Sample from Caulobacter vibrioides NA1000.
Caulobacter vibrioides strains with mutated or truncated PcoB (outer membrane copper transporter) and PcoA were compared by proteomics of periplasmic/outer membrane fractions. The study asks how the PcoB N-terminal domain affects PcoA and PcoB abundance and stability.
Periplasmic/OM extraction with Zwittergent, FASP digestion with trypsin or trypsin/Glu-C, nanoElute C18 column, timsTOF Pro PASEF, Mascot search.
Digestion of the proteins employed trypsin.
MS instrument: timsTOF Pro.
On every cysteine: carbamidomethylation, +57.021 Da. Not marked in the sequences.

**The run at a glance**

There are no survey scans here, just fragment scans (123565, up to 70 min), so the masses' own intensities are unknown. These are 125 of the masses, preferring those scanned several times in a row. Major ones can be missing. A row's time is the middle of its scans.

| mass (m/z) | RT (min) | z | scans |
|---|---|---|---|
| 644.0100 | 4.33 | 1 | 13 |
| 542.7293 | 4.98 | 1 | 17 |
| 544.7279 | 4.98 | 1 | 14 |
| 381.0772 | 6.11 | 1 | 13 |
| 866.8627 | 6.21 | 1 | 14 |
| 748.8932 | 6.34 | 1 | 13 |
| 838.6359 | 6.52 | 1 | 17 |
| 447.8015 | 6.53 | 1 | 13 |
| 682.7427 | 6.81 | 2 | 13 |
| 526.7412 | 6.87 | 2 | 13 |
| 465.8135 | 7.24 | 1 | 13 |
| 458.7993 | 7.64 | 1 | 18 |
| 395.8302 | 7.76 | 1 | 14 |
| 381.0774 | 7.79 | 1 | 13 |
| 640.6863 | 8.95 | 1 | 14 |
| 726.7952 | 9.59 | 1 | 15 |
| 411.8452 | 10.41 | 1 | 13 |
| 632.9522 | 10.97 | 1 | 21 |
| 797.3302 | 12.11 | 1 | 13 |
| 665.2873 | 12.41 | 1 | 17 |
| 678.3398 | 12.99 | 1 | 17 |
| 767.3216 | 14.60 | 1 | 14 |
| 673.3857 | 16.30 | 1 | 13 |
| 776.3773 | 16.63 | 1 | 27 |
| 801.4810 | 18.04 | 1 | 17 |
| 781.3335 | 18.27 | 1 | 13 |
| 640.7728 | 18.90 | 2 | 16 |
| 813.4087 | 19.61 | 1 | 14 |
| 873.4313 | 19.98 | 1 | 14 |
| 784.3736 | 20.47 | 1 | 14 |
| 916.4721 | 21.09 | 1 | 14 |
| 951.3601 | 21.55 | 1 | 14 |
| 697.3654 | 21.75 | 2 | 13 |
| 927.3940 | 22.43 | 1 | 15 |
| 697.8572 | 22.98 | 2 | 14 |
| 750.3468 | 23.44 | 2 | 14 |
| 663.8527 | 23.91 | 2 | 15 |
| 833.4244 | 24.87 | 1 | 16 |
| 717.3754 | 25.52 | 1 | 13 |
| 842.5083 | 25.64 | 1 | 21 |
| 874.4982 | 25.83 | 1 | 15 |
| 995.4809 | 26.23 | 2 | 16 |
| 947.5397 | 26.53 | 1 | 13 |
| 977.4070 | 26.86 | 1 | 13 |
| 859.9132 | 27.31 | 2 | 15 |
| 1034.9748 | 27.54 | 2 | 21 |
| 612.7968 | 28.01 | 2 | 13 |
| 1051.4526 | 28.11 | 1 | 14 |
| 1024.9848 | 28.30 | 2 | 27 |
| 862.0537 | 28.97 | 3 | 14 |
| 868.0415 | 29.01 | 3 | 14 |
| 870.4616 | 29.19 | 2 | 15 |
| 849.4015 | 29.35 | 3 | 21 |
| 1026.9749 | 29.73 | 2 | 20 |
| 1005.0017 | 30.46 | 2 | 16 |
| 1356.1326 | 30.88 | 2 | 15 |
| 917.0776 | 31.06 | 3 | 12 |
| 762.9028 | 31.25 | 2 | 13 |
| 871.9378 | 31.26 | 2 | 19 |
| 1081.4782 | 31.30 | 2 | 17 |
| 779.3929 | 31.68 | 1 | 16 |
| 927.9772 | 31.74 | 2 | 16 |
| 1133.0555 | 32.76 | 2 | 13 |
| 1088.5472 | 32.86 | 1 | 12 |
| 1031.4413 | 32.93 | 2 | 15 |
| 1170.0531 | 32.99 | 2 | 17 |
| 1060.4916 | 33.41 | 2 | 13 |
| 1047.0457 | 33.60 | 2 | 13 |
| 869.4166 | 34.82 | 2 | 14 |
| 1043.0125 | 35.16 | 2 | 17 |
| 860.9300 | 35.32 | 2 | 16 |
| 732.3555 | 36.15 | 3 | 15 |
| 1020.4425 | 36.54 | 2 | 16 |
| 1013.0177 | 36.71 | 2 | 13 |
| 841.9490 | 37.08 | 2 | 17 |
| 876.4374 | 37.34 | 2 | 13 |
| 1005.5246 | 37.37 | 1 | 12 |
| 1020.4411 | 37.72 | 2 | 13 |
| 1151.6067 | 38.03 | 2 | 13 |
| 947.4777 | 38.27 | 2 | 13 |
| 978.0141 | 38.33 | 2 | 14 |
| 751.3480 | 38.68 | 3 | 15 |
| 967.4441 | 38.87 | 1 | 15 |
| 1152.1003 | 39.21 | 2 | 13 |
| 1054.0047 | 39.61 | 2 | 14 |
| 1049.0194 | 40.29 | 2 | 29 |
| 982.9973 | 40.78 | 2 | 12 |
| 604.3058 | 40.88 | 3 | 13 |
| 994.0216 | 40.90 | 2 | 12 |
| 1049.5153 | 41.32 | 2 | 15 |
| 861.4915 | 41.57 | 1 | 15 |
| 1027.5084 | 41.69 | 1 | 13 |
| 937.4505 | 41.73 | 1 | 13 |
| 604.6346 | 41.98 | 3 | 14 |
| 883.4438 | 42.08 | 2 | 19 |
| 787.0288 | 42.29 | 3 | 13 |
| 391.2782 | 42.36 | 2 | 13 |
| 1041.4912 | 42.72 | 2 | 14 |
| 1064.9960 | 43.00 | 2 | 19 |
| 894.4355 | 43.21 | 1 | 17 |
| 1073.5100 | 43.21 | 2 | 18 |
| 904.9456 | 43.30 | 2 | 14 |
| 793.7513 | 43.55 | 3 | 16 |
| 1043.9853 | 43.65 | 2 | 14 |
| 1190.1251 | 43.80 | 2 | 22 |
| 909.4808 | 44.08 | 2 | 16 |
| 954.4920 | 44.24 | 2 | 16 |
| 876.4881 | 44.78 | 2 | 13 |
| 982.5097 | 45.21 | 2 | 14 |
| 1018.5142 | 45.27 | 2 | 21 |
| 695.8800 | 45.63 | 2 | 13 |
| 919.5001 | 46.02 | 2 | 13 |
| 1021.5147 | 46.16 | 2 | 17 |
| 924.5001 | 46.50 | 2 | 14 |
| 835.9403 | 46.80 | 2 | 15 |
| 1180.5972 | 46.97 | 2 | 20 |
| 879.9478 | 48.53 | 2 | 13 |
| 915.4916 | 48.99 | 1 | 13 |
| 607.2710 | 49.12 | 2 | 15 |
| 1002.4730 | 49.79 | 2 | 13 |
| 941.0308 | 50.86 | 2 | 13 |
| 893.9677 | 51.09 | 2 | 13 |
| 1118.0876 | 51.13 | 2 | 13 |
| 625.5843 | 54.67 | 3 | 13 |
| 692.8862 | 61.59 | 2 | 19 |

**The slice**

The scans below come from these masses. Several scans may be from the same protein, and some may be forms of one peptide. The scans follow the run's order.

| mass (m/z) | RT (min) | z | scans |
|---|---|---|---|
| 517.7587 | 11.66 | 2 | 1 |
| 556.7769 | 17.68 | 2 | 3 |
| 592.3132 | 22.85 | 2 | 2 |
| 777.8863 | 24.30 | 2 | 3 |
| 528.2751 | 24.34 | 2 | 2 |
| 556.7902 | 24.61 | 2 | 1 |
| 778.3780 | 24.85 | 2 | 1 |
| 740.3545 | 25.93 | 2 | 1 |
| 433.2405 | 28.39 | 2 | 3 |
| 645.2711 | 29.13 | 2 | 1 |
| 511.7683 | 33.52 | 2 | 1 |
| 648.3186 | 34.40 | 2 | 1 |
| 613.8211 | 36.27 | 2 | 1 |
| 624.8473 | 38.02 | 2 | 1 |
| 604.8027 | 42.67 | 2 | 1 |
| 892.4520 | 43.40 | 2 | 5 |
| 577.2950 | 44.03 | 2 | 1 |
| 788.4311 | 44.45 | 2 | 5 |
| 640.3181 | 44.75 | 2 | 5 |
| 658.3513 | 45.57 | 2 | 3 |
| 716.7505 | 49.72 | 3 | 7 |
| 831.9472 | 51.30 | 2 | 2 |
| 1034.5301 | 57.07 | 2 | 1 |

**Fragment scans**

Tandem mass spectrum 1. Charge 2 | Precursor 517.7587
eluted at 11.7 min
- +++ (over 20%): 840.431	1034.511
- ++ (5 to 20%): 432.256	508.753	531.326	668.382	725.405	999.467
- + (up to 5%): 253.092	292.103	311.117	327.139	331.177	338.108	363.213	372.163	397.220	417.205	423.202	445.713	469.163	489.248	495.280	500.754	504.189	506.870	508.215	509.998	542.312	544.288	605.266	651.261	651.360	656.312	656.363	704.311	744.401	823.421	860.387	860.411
Ranking:
- GHDGHVTGVR	very strong
From: Phenylpropionate dioxygenase ferredoxin reductase subunit (CCNA_03640, A0A0H3CFH7)
Explained peaks:
ion	m/z
b3-H2O	292.10
b8-H2O++	372.16
y4	432.26
y9++	489.25
b5	504.19
p-H2O++	508.75
y5	531.33
y6-NH3	651.36
y6	668.38
b7	704.31
y7	725.41
y8	840.43
b9	860.41
p	1034.51

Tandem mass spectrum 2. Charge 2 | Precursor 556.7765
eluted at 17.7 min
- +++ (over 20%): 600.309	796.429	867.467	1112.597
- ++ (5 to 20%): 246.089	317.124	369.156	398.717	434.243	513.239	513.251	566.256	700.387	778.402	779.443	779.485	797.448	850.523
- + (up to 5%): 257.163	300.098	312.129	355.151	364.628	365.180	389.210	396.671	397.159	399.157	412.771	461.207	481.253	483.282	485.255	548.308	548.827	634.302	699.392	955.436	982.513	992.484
Ranking:
- MNAPVPNNQK	very strong
From: Deoxyhypusine synthase-like protein (CC_0359, Q9AB72)
Explained peaks:
ion	m/z
b2	246.09
y2-H2O	257.16
b3-NH3	300.10
b3	317.12
y3	389.21
b4-NH3	397.16
y7++	398.72
y8++	434.24
a5	485.26
b5	513.25
y5	600.31
y6	699.39
y7	796.43
y8	867.47

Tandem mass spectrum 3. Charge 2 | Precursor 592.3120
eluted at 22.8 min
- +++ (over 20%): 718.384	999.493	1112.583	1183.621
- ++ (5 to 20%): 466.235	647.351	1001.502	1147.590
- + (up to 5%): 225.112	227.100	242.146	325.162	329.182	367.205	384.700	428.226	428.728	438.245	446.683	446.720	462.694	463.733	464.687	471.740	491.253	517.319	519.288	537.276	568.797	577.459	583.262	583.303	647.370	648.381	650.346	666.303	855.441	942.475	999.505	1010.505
Ranking:
- ALGSHAMVIER	very strong
From: Phenylpropionate dioxygenase ferredoxin reductase subunit (CCNA_03640, A0A0H3CFH7)
Explained peaks:
ion	m/z
b3	242.15
b4	329.18
y7++	428.23
a5	438.25
b5	466.24
y8++	471.74
y9-H2O++	491.25
b6	537.28
p-H2O++	583.30
y5	647.35
y6	718.38
y7	855.44
y8	942.48
y9	999.51
y10	1112.58
p	1183.62

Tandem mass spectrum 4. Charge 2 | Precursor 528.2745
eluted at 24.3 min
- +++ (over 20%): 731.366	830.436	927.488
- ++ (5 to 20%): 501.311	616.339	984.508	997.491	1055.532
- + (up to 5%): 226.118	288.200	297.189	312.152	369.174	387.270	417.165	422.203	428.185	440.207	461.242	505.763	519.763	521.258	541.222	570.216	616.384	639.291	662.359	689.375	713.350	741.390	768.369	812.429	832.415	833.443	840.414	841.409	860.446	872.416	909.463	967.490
Ranking:
- AGPVDDNVLR	very strong
From: Deoxyhypusine synthase-like protein (CC_0359, Q9AB72)
Explained peaks:
ion	m/z
b3	226.12
y2	288.20
internal-PVD	312.15
internal-GPVD	369.17
y3	387.27
b5-H2O	422.20
y4	501.31
p-NH3++	519.76
internal-PVDDN	541.22
y5	616.34
y6-H2O	713.35
y6	731.37
y7-H2O	812.43
y7	830.44
y8	927.49
y9-NH3	967.49
y9	984.51

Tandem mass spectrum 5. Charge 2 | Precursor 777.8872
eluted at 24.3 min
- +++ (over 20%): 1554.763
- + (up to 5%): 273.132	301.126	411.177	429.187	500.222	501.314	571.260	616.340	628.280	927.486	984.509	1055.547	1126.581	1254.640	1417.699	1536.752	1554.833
Relative to scan 4, this peptide measures about 499.23 Da heavier. Recurring here: that scan's y4, y5, y8 and y9.
Ranking:
- HYQAAGPVDDNVLR	very strong
From: Deoxyhypusine synthase-like protein (CC_0359, Q9AB72)
Explained peaks:
ion	m/z
a2	273.13
b2	301.13
b3-H2O	411.18
b3	429.19
b4	500.22
y4	501.31
b5	571.26
y5	616.34
b6	628.28
y8	927.49
y9	984.51
y10	1055.55
y11	1126.58
y12	1254.64
y13	1417.70
p	1554.76

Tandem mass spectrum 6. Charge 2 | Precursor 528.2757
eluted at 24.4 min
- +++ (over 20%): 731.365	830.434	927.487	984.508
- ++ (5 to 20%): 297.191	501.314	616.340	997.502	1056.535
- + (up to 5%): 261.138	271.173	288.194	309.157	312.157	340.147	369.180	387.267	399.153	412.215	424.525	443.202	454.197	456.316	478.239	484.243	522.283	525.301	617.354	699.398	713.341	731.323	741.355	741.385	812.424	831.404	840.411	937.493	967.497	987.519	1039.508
Same precursor as scan 4 and at about the same time. Shared peaks include that scan's y3, y4, y5, y6, y7, y8 and y9.
Ranking:
- AGPVDDNVLR	very strong
From: Deoxyhypusine synthase-like protein (CC_0359, Q9AB72)
Explained peaks:
ion	m/z
y2-NH3	271.17
internal-PVD	312.16
y3	387.27
y9-NH3++	484.24
y4	501.31
y5	616.34
y6	731.37
y7-H2O	812.42
y7	830.43
y8	927.49
y9	984.51

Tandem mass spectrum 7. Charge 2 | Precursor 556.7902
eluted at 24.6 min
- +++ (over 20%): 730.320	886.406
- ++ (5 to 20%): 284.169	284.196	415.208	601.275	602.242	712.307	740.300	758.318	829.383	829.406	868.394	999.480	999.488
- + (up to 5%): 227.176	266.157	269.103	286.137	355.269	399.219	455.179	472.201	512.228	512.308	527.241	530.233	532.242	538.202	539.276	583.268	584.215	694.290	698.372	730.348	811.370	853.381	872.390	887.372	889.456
Ranking:
- ILGVEADMHK	very strong
From: Deoxyhypusine synthase-like protein (CC_0359, Q9AB72)
Explained peaks:
ion	m/z
b2	227.18
y2	284.17
b3	284.20
internal-GVE	286.14
y3	415.21
y4-H2O	512.23
b5	512.31
y4	530.23
y5-H2O	583.27
y5	601.28
b7	698.37
y6-H2O	712.31
y6	730.32
y7-H2O	811.37
y7	829.38
b8	829.41
y8-H2O	868.39
y8	886.41
y9	999.49

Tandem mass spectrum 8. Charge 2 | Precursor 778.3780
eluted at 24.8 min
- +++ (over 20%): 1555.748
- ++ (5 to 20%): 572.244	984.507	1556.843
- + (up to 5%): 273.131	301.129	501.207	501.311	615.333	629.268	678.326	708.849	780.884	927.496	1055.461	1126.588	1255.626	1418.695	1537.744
Relative to scan 5, the neutral mass is about 0.98 Da heavier. Shared peaks include that scan's b2, y4, y8, y9 and y11. Shifted by that mass: scan 5's b4 to 501.21, b5 to 572.24, b6 to 629.27, y12 to 1255.63, y13 to 1418.70.
Ranking:
- HYQ(+0.98)AAGPVDDNVLR	very strong
From: Deoxyhypusine synthase-like protein (CC_0359, Q9AB72)
Explained peaks:
ion	m/z
a2	273.13
b2	301.13
b4	501.21
y4	501.31
b5	572.24
b6	629.27
y8	927.50
y9	984.51
b10	1055.46
y11	1126.59
y12	1255.63
y13	1418.70
p	1555.75

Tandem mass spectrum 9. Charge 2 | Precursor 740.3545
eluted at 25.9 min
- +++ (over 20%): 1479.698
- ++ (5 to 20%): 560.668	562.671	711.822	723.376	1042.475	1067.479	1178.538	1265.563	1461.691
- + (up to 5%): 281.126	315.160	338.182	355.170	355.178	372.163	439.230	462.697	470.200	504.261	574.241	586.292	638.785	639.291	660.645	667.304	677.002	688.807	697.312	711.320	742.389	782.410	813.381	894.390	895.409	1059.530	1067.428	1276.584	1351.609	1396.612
Ranking:
- TLSHFFQDYHGK	strong
From: Phenylpropionate dioxygenase ferredoxin reductase subunit (CCNA_03640, A0A0H3CFH7)
Explained peaks:
ion	m/z
b4	439.23
y4	504.26
b5	586.29
b10++	638.79
b10++ isotope	639.29
b11++	667.30
y9	1178.54
y10	1265.56
b10	1276.58
p	1479.70

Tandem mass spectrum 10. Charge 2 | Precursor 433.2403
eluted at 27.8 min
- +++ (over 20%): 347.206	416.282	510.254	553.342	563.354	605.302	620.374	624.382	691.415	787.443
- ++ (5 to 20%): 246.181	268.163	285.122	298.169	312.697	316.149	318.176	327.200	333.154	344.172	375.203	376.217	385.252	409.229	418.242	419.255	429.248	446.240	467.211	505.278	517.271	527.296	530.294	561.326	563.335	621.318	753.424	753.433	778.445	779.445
Ranking:
- SSAGFGLVK	very strong
From: Deoxyhypusine synthase-like protein (CC_0359, Q9AB72)
Explained peaks:
ion	m/z
y2	246.18
b4-H2O	285.12
internal-AGFG	333.15
internal-GFGL	375.20
y4	416.28
y5	563.35
y6	620.37
y7	691.42
y8	778.45

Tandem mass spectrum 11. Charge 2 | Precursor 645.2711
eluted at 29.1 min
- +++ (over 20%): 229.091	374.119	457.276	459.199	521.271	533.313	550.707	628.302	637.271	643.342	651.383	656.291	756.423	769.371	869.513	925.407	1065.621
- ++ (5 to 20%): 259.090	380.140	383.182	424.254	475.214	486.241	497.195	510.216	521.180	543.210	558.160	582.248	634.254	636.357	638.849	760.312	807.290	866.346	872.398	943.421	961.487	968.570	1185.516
Ranking:
- IYDTYIDEEE	weak
From: Deoxyhypusine synthase-like protein (CC_0359, Q9AB72), if the peptide is right
Explained peaks:
ion	m/z
y2-H2O	259.09
b4-H2O	475.21
y4	521.18
a5	628.30
y5	634.25
b5	656.29
b6	769.37

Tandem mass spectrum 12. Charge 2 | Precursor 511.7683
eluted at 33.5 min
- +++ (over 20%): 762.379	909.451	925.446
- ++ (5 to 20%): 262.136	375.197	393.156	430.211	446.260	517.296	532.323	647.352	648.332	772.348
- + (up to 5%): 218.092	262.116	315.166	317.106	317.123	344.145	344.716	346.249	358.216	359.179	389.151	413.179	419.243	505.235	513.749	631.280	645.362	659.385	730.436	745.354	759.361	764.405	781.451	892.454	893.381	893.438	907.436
Ranking:
- IFNMALADK	very strong
From: Deoxyhypusine synthase-like protein (CC_0359, Q9AB72)
Explained peaks:
ion	m/z
internal-FN	262.12
y2	262.14
y3-H2O	315.17
b3	375.20
internal-FNM	393.16
internal-NMAL	430.21
y4	446.26
y5	517.30
y6	648.33
y7-NH3	745.35
y7	762.38
y8	909.45

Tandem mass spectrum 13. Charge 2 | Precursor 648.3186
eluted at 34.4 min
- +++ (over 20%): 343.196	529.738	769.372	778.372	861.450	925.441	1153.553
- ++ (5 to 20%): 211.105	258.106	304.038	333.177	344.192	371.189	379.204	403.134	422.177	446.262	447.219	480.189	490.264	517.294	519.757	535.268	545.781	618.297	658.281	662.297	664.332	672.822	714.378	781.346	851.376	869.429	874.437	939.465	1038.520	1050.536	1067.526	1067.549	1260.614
Ranking:
- AADIFNM(+15.99)ALADK	very strong
From: Deoxyhypusine synthase-like protein (CC_0359, Q9AB72)
Explained peaks:
ion	m/z
b3	258.11
y3	333.18
a4	343.20
b4	371.19
y4	446.26
internal-ADIF	447.22
internal-FNM(+15.99)A	480.19
y5	517.29
y6	664.33
y7-CH4SO	714.38
y7	778.37
y8	925.44
y9	1038.52
y10	1153.55

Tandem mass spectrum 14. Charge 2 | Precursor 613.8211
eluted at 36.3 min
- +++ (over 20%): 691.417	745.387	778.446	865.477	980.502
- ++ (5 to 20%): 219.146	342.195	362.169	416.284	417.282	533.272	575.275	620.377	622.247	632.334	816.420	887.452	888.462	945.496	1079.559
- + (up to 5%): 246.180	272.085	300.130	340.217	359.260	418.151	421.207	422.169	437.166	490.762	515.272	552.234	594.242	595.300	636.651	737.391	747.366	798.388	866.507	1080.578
Compared with scan 10, this peptide measures about 361.16 Da heavier. The peaks in common include that scan's y2, y4, y6, y7 and y8.
Ranking:
- FVDSSAGFGLVK	very strong
From: Deoxyhypusine synthase-like protein (CC_0359, Q9AB72)
Explained peaks:
ion	m/z
a2	219.15
y2	246.18
y3	359.26
b3	362.17
y4	416.28
y10++	490.76
y6	620.38
y7	691.42
y8	778.45
y9	865.48
y10	980.50
y11	1079.56

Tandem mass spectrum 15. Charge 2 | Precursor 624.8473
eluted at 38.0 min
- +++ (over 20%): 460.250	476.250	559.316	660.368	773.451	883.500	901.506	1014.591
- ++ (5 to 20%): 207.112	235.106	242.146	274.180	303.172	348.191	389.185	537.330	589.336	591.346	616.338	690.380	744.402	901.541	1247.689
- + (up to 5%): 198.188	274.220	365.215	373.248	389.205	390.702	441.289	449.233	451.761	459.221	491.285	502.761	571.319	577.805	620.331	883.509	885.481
Ranking:
- YAIQITVADVR	very strong
From: Deoxyhypusine synthase-like protein (CC_0359, Q9AB72)
Explained peaks:
ion	m/z
a2	207.11
b2	235.11
b3	348.19
b4-NH3	459.22
y4	460.25
b4	476.25
y5	559.32
b5-H2O	571.32
b5	589.34
p-NH3++	616.34
y6	660.37
b6	690.38
y7	773.45
y8-H2O	883.50
y8	901.51
y9	1014.59

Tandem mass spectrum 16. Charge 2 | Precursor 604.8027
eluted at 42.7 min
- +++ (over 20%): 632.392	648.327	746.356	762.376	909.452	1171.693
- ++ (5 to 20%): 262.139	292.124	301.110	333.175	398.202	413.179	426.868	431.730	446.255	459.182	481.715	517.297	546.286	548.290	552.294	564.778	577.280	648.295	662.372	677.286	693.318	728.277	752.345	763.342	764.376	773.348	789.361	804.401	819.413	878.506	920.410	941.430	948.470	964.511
Against scan 12, the neutral mass is about 186.07 Da heavier. Shared peaks include that scan's y2, y4, y5, y6, y7 and y8.
Ranking:
- ADIFNMALADK	very strong
From: Deoxyhypusine synthase-like protein (CC_0359, Q9AB72)
Explained peaks:
ion	m/z
y2	262.14
y3	333.18
y4	446.26
y5	517.30
y6	648.33
y7	762.38
b7	763.34
y8	909.45

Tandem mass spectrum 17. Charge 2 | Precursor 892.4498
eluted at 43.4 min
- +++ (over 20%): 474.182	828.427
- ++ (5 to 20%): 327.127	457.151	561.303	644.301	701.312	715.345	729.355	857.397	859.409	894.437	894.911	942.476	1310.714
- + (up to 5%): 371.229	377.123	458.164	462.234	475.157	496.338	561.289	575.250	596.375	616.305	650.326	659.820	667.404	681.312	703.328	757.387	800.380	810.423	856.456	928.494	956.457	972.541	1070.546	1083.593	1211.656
Ranking:
- VVACDVALVGVGAVPNDE	very strong
From: Phenylpropionate dioxygenase ferredoxin reductase subunit (CCNA_03640, A0A0H3CFH7)
Explained peaks:
ion	m/z
internal-PND	327.13
y3	377.12
y4-NH3	457.15
y4	474.18
b6	644.30
y7	701.31
b7	715.35
y8	800.38
b8-H2O	810.42
b8	828.43
y9	857.40
y10	956.46
b11	1083.59
b13	1211.66
b14	1310.71

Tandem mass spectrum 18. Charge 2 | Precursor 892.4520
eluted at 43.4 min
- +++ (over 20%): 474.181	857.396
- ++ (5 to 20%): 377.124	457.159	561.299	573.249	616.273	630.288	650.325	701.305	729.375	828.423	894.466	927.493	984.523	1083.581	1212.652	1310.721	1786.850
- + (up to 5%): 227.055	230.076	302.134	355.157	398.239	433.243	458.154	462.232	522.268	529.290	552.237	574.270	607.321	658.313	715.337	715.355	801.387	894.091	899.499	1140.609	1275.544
The same precursor as scan 17 and at about the same time. Shared peaks include that scan's b7, b8, b11, b14, y3, y4, y7 and y9.
Ranking:
- VVACDVALVGVGAVPNDE	very strong
From: Phenylpropionate dioxygenase ferredoxin reductase subunit (CCNA_03640, A0A0H3CFH7)
Explained peaks:
ion	m/z
internal-ND	230.08
y3	377.12
y4-NH3	457.16
y4	474.18
y5	573.25
y7	701.31
b7	715.34
b8	828.42
y9	857.40
a9	899.50
b9	927.49
b10	984.52
b11	1083.58
b12	1140.61
b14	1310.72

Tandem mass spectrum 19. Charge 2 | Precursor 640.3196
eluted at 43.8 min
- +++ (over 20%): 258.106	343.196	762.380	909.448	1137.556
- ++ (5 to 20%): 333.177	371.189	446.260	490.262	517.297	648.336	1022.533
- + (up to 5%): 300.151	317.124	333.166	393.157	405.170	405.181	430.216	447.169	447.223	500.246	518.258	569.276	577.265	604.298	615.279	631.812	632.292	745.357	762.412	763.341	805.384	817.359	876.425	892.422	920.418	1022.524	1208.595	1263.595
Against scan 13, the neutral mass is about 16.00 Da lighter. Recurring here: that scan's b3, b4, y3, y4 and y5. Shifted by that mass: scan 13's y6 to 648.34, y7 to 762.38, y8 to 909.45, y9 to 1022.53, y10 to 1137.56.
Ranking:
- AADIFNMALADK	very strong
From: Deoxyhypusine synthase-like protein (CC_0359, Q9AB72)
Explained peaks:
ion	m/z
b3	258.11
y3	333.18
a4	343.20
b4	371.19
internal-FNM	393.16
y4	446.26
internal-ADIF	447.22
a5	490.26
b5-H2O	500.25
y5	517.30
b5	518.26
y10++	569.28
b6-NH3	615.28
p-NH3++	631.81
b6	632.29
y6	648.34
y7-NH3	745.36
y7	762.38
b7	763.34
b8-NH3	817.36
y8-NH3	892.42
y8	909.45
y9	1022.53
y10	1137.56
y11	1208.60

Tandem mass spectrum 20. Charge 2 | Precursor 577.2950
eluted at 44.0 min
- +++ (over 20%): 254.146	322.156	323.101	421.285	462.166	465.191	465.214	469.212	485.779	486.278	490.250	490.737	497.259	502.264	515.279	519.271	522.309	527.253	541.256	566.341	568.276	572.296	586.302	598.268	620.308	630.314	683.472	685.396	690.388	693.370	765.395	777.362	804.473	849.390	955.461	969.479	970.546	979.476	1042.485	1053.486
Ranking:
- IAAGTTGLFM(+15.99)VG	weak
From: Deoxyhypusine synthase-like protein (CC_0359, Q9AB72), if the peptide is right
Explained peaks:
ion	m/z
y4	469.21
b6	515.28
b7	572.30
b8	685.40
y10	969.48
b10	979.48

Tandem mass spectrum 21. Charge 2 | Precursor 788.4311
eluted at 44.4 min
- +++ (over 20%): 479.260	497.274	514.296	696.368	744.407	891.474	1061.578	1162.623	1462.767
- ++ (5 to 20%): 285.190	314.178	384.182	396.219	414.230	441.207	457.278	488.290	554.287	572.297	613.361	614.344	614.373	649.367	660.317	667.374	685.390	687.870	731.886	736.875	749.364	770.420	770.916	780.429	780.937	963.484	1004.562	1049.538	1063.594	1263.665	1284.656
Ranking:
- IAAGTTGLFMVGGGVPK	very strong
From: Deoxyhypusine synthase-like protein (CC_0359, Q9AB72)
Explained peaks:
ion	m/z
b5-H2O	396.22
b5	414.23
y5	457.28
b6-H2O	497.27
y6	514.30
b7-H2O	554.29
b7	572.30
y7	613.36
b8-H2O	667.37
b8	685.39
y15-NH3++	687.87
y15++	696.37
y16++	731.89
y8	744.41
y9	891.47
b10	963.48
y10	1004.56
y11	1061.58
y12	1162.62
y13	1263.67
y16	1462.77

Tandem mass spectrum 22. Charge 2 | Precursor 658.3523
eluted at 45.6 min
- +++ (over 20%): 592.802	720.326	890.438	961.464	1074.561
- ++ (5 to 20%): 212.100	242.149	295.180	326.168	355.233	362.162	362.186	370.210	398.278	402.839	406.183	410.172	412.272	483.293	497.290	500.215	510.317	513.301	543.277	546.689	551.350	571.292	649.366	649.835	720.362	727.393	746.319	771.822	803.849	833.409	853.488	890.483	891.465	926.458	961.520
Ranking:
- LQIAGLPFDADR	strong
From: Phenylpropionate dioxygenase ferredoxin reductase subunit (CCNA_03640, A0A0H3CFH7)
Explained peaks:
ion	m/z
b2	242.15
b3	355.23
internal-QIAG	370.21
b5	483.29
y11-H2O++	592.80
p-NH3++	649.84
y6	720.33
y7	833.41
y8	890.44
y9	961.46
y10	1074.56

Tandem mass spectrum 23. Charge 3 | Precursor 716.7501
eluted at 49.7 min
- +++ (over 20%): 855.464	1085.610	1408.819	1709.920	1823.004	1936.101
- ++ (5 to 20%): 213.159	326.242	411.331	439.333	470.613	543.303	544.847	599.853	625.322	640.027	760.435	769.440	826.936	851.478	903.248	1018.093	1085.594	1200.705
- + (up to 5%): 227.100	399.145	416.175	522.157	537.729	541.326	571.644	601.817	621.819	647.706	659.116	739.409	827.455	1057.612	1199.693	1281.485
Ranking:
- IVLIGDEPLLPYQRPPLSK	very strong
From: Phenylpropionate dioxygenase ferredoxin reductase subunit (CCNA_03640, A0A0H3CFH7)
Explained peaks:
ion	m/z
b2	213.16
b3	326.24
a4	411.33
b4	439.33
y5	541.33
y9++	543.30
y10++	599.85
y13-H2O++	760.44
y13++	769.44
y15++	855.46
y18++	1018.09
y9	1085.61
y12	1408.82
y15	1709.92
y16	1823.00
y17	1936.10

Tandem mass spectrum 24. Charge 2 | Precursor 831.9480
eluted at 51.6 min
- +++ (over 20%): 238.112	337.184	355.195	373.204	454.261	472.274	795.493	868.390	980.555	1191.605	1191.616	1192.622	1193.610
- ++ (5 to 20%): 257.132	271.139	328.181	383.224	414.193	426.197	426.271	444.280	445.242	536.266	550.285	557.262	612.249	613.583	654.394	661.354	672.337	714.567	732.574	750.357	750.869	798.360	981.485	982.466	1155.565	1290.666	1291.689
Ranking:
- ATTVVPLIASDAYWR	moderate
From: Deoxyhypusine synthase-like protein (CC_0359, Q9AB72), if the peptide is right
Explained peaks:
ion	m/z
b4-H2O	355.20
b4	373.20
a5	444.28
b5-H2O	454.26
b5	472.27
b8	795.49
y7	868.39
y8	981.49
y10	1191.62
y10 isotope	1192.62
y11	1290.67

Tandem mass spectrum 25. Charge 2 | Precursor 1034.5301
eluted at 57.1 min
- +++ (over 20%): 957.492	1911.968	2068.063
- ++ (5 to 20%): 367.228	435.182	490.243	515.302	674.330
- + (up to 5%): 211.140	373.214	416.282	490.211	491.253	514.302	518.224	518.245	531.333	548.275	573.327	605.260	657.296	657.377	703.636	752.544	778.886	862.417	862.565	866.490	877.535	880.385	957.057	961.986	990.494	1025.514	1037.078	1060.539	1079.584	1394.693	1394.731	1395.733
Ranking:
- GVPIFCPAFVDSSAGFGLVK	moderate
From: Deoxyhypusine synthase-like protein (CC_0359, Q9AB72), if the peptide is right
Explained peaks:
ion	m/z
b4	367.23
y4	416.28
b5	514.30
internal-PIFC	518.25
b6	674.33
p-H2O++	1025.51
y11	1079.58
y14	1394.73
y18	1911.97
p	2068.06

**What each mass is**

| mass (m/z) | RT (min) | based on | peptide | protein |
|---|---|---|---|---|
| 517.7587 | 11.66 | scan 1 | GHDGHVTGVR | Phenylpropionate dioxygenase ferredoxin reductase subunit (A0A0H3CFH7) |
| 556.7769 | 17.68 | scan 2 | MNAPVPNNQK | CC_0359 |
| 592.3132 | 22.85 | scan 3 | ALGSHAMVIER | Phenylpropionate dioxygenase ferredoxin reductase subunit (A0A0H3CFH7) |
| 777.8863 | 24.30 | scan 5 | HYQAAGPVDDNVLR | CC_0359 |
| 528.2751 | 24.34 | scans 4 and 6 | AGPVDDNVLR | CC_0359 |
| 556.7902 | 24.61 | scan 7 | ILGVEADMHK | CC_0359 |
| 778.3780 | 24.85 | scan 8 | HYQ(+0.98)AAGPVDDNVLR | CC_0359 |
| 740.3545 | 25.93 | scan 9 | TLSHFFQDYHGK | Phenylpropionate dioxygenase ferredoxin reductase subunit (A0A0H3CFH7) |
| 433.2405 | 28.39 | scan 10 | SSAGFGLVK | CC_0359 |
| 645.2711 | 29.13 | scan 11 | IYDTYIDEEE (uncertain) | CC_0359, if the peptide is right |
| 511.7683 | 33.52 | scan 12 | IFNMALADK | CC_0359 |
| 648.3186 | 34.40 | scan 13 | AADIFNM(+15.99)ALADK | CC_0359 |
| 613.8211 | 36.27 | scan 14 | FVDSSAGFGLVK | CC_0359 |
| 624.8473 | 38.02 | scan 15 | YAIQITVADVR | CC_0359 |
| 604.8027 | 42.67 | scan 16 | ADIFNMALADK | CC_0359 |
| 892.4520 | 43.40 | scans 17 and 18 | VVACDVALVGVGAVPNDE | Phenylpropionate dioxygenase ferredoxin reductase subunit (A0A0H3CFH7) |
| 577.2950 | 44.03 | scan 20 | IAAGTTGLFM(+15.99)VG (uncertain) | CC_0359, if the peptide is right |
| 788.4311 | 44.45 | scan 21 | IAAGTTGLFMVGGGVPK | CC_0359 |
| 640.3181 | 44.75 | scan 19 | AADIFNMALADK | CC_0359 |
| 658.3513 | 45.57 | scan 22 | LQIAGLPFDADR | Phenylpropionate dioxygenase ferredoxin reductase subunit (A0A0H3CFH7) |
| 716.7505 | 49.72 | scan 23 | IVLIGDEPLLPYQRPPLSK | Phenylpropionate dioxygenase ferredoxin reductase subunit (A0A0H3CFH7) |
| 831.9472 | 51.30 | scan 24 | ATTVVPLIASDAYWR (uncertain) | CC_0359, if the peptide is right |
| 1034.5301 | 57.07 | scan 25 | GVPIFCPAFVDSSAGFGLVK (uncertain) | CC_0359, if the peptide is right |

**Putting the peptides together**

- Scans 1, 3, 9, 17, 18, 22 and 23: 6 peptides of Phenylpropionate dioxygenase ferredoxin reductase subunit (CCNA_03640, A0A0H3CFH7). These scans cover residues 36-54, 171-181, 193-204, 220-229, 235-252 and 337-348 of its 412 residues.
- Scans 2, 4, 5, 6, 7, 8, 10, 12, 13, 14, 15, 16, 19 and 21: 11 peptides of Deoxyhypusine synthase-like protein (CC_0359, Q9AB72). These scans cover residues 18-27, 65-76, 129-142, 218-229, 258-274 and 286-306 of its 367 residues. Scans 11, 20, 24 and 25 may belong here too.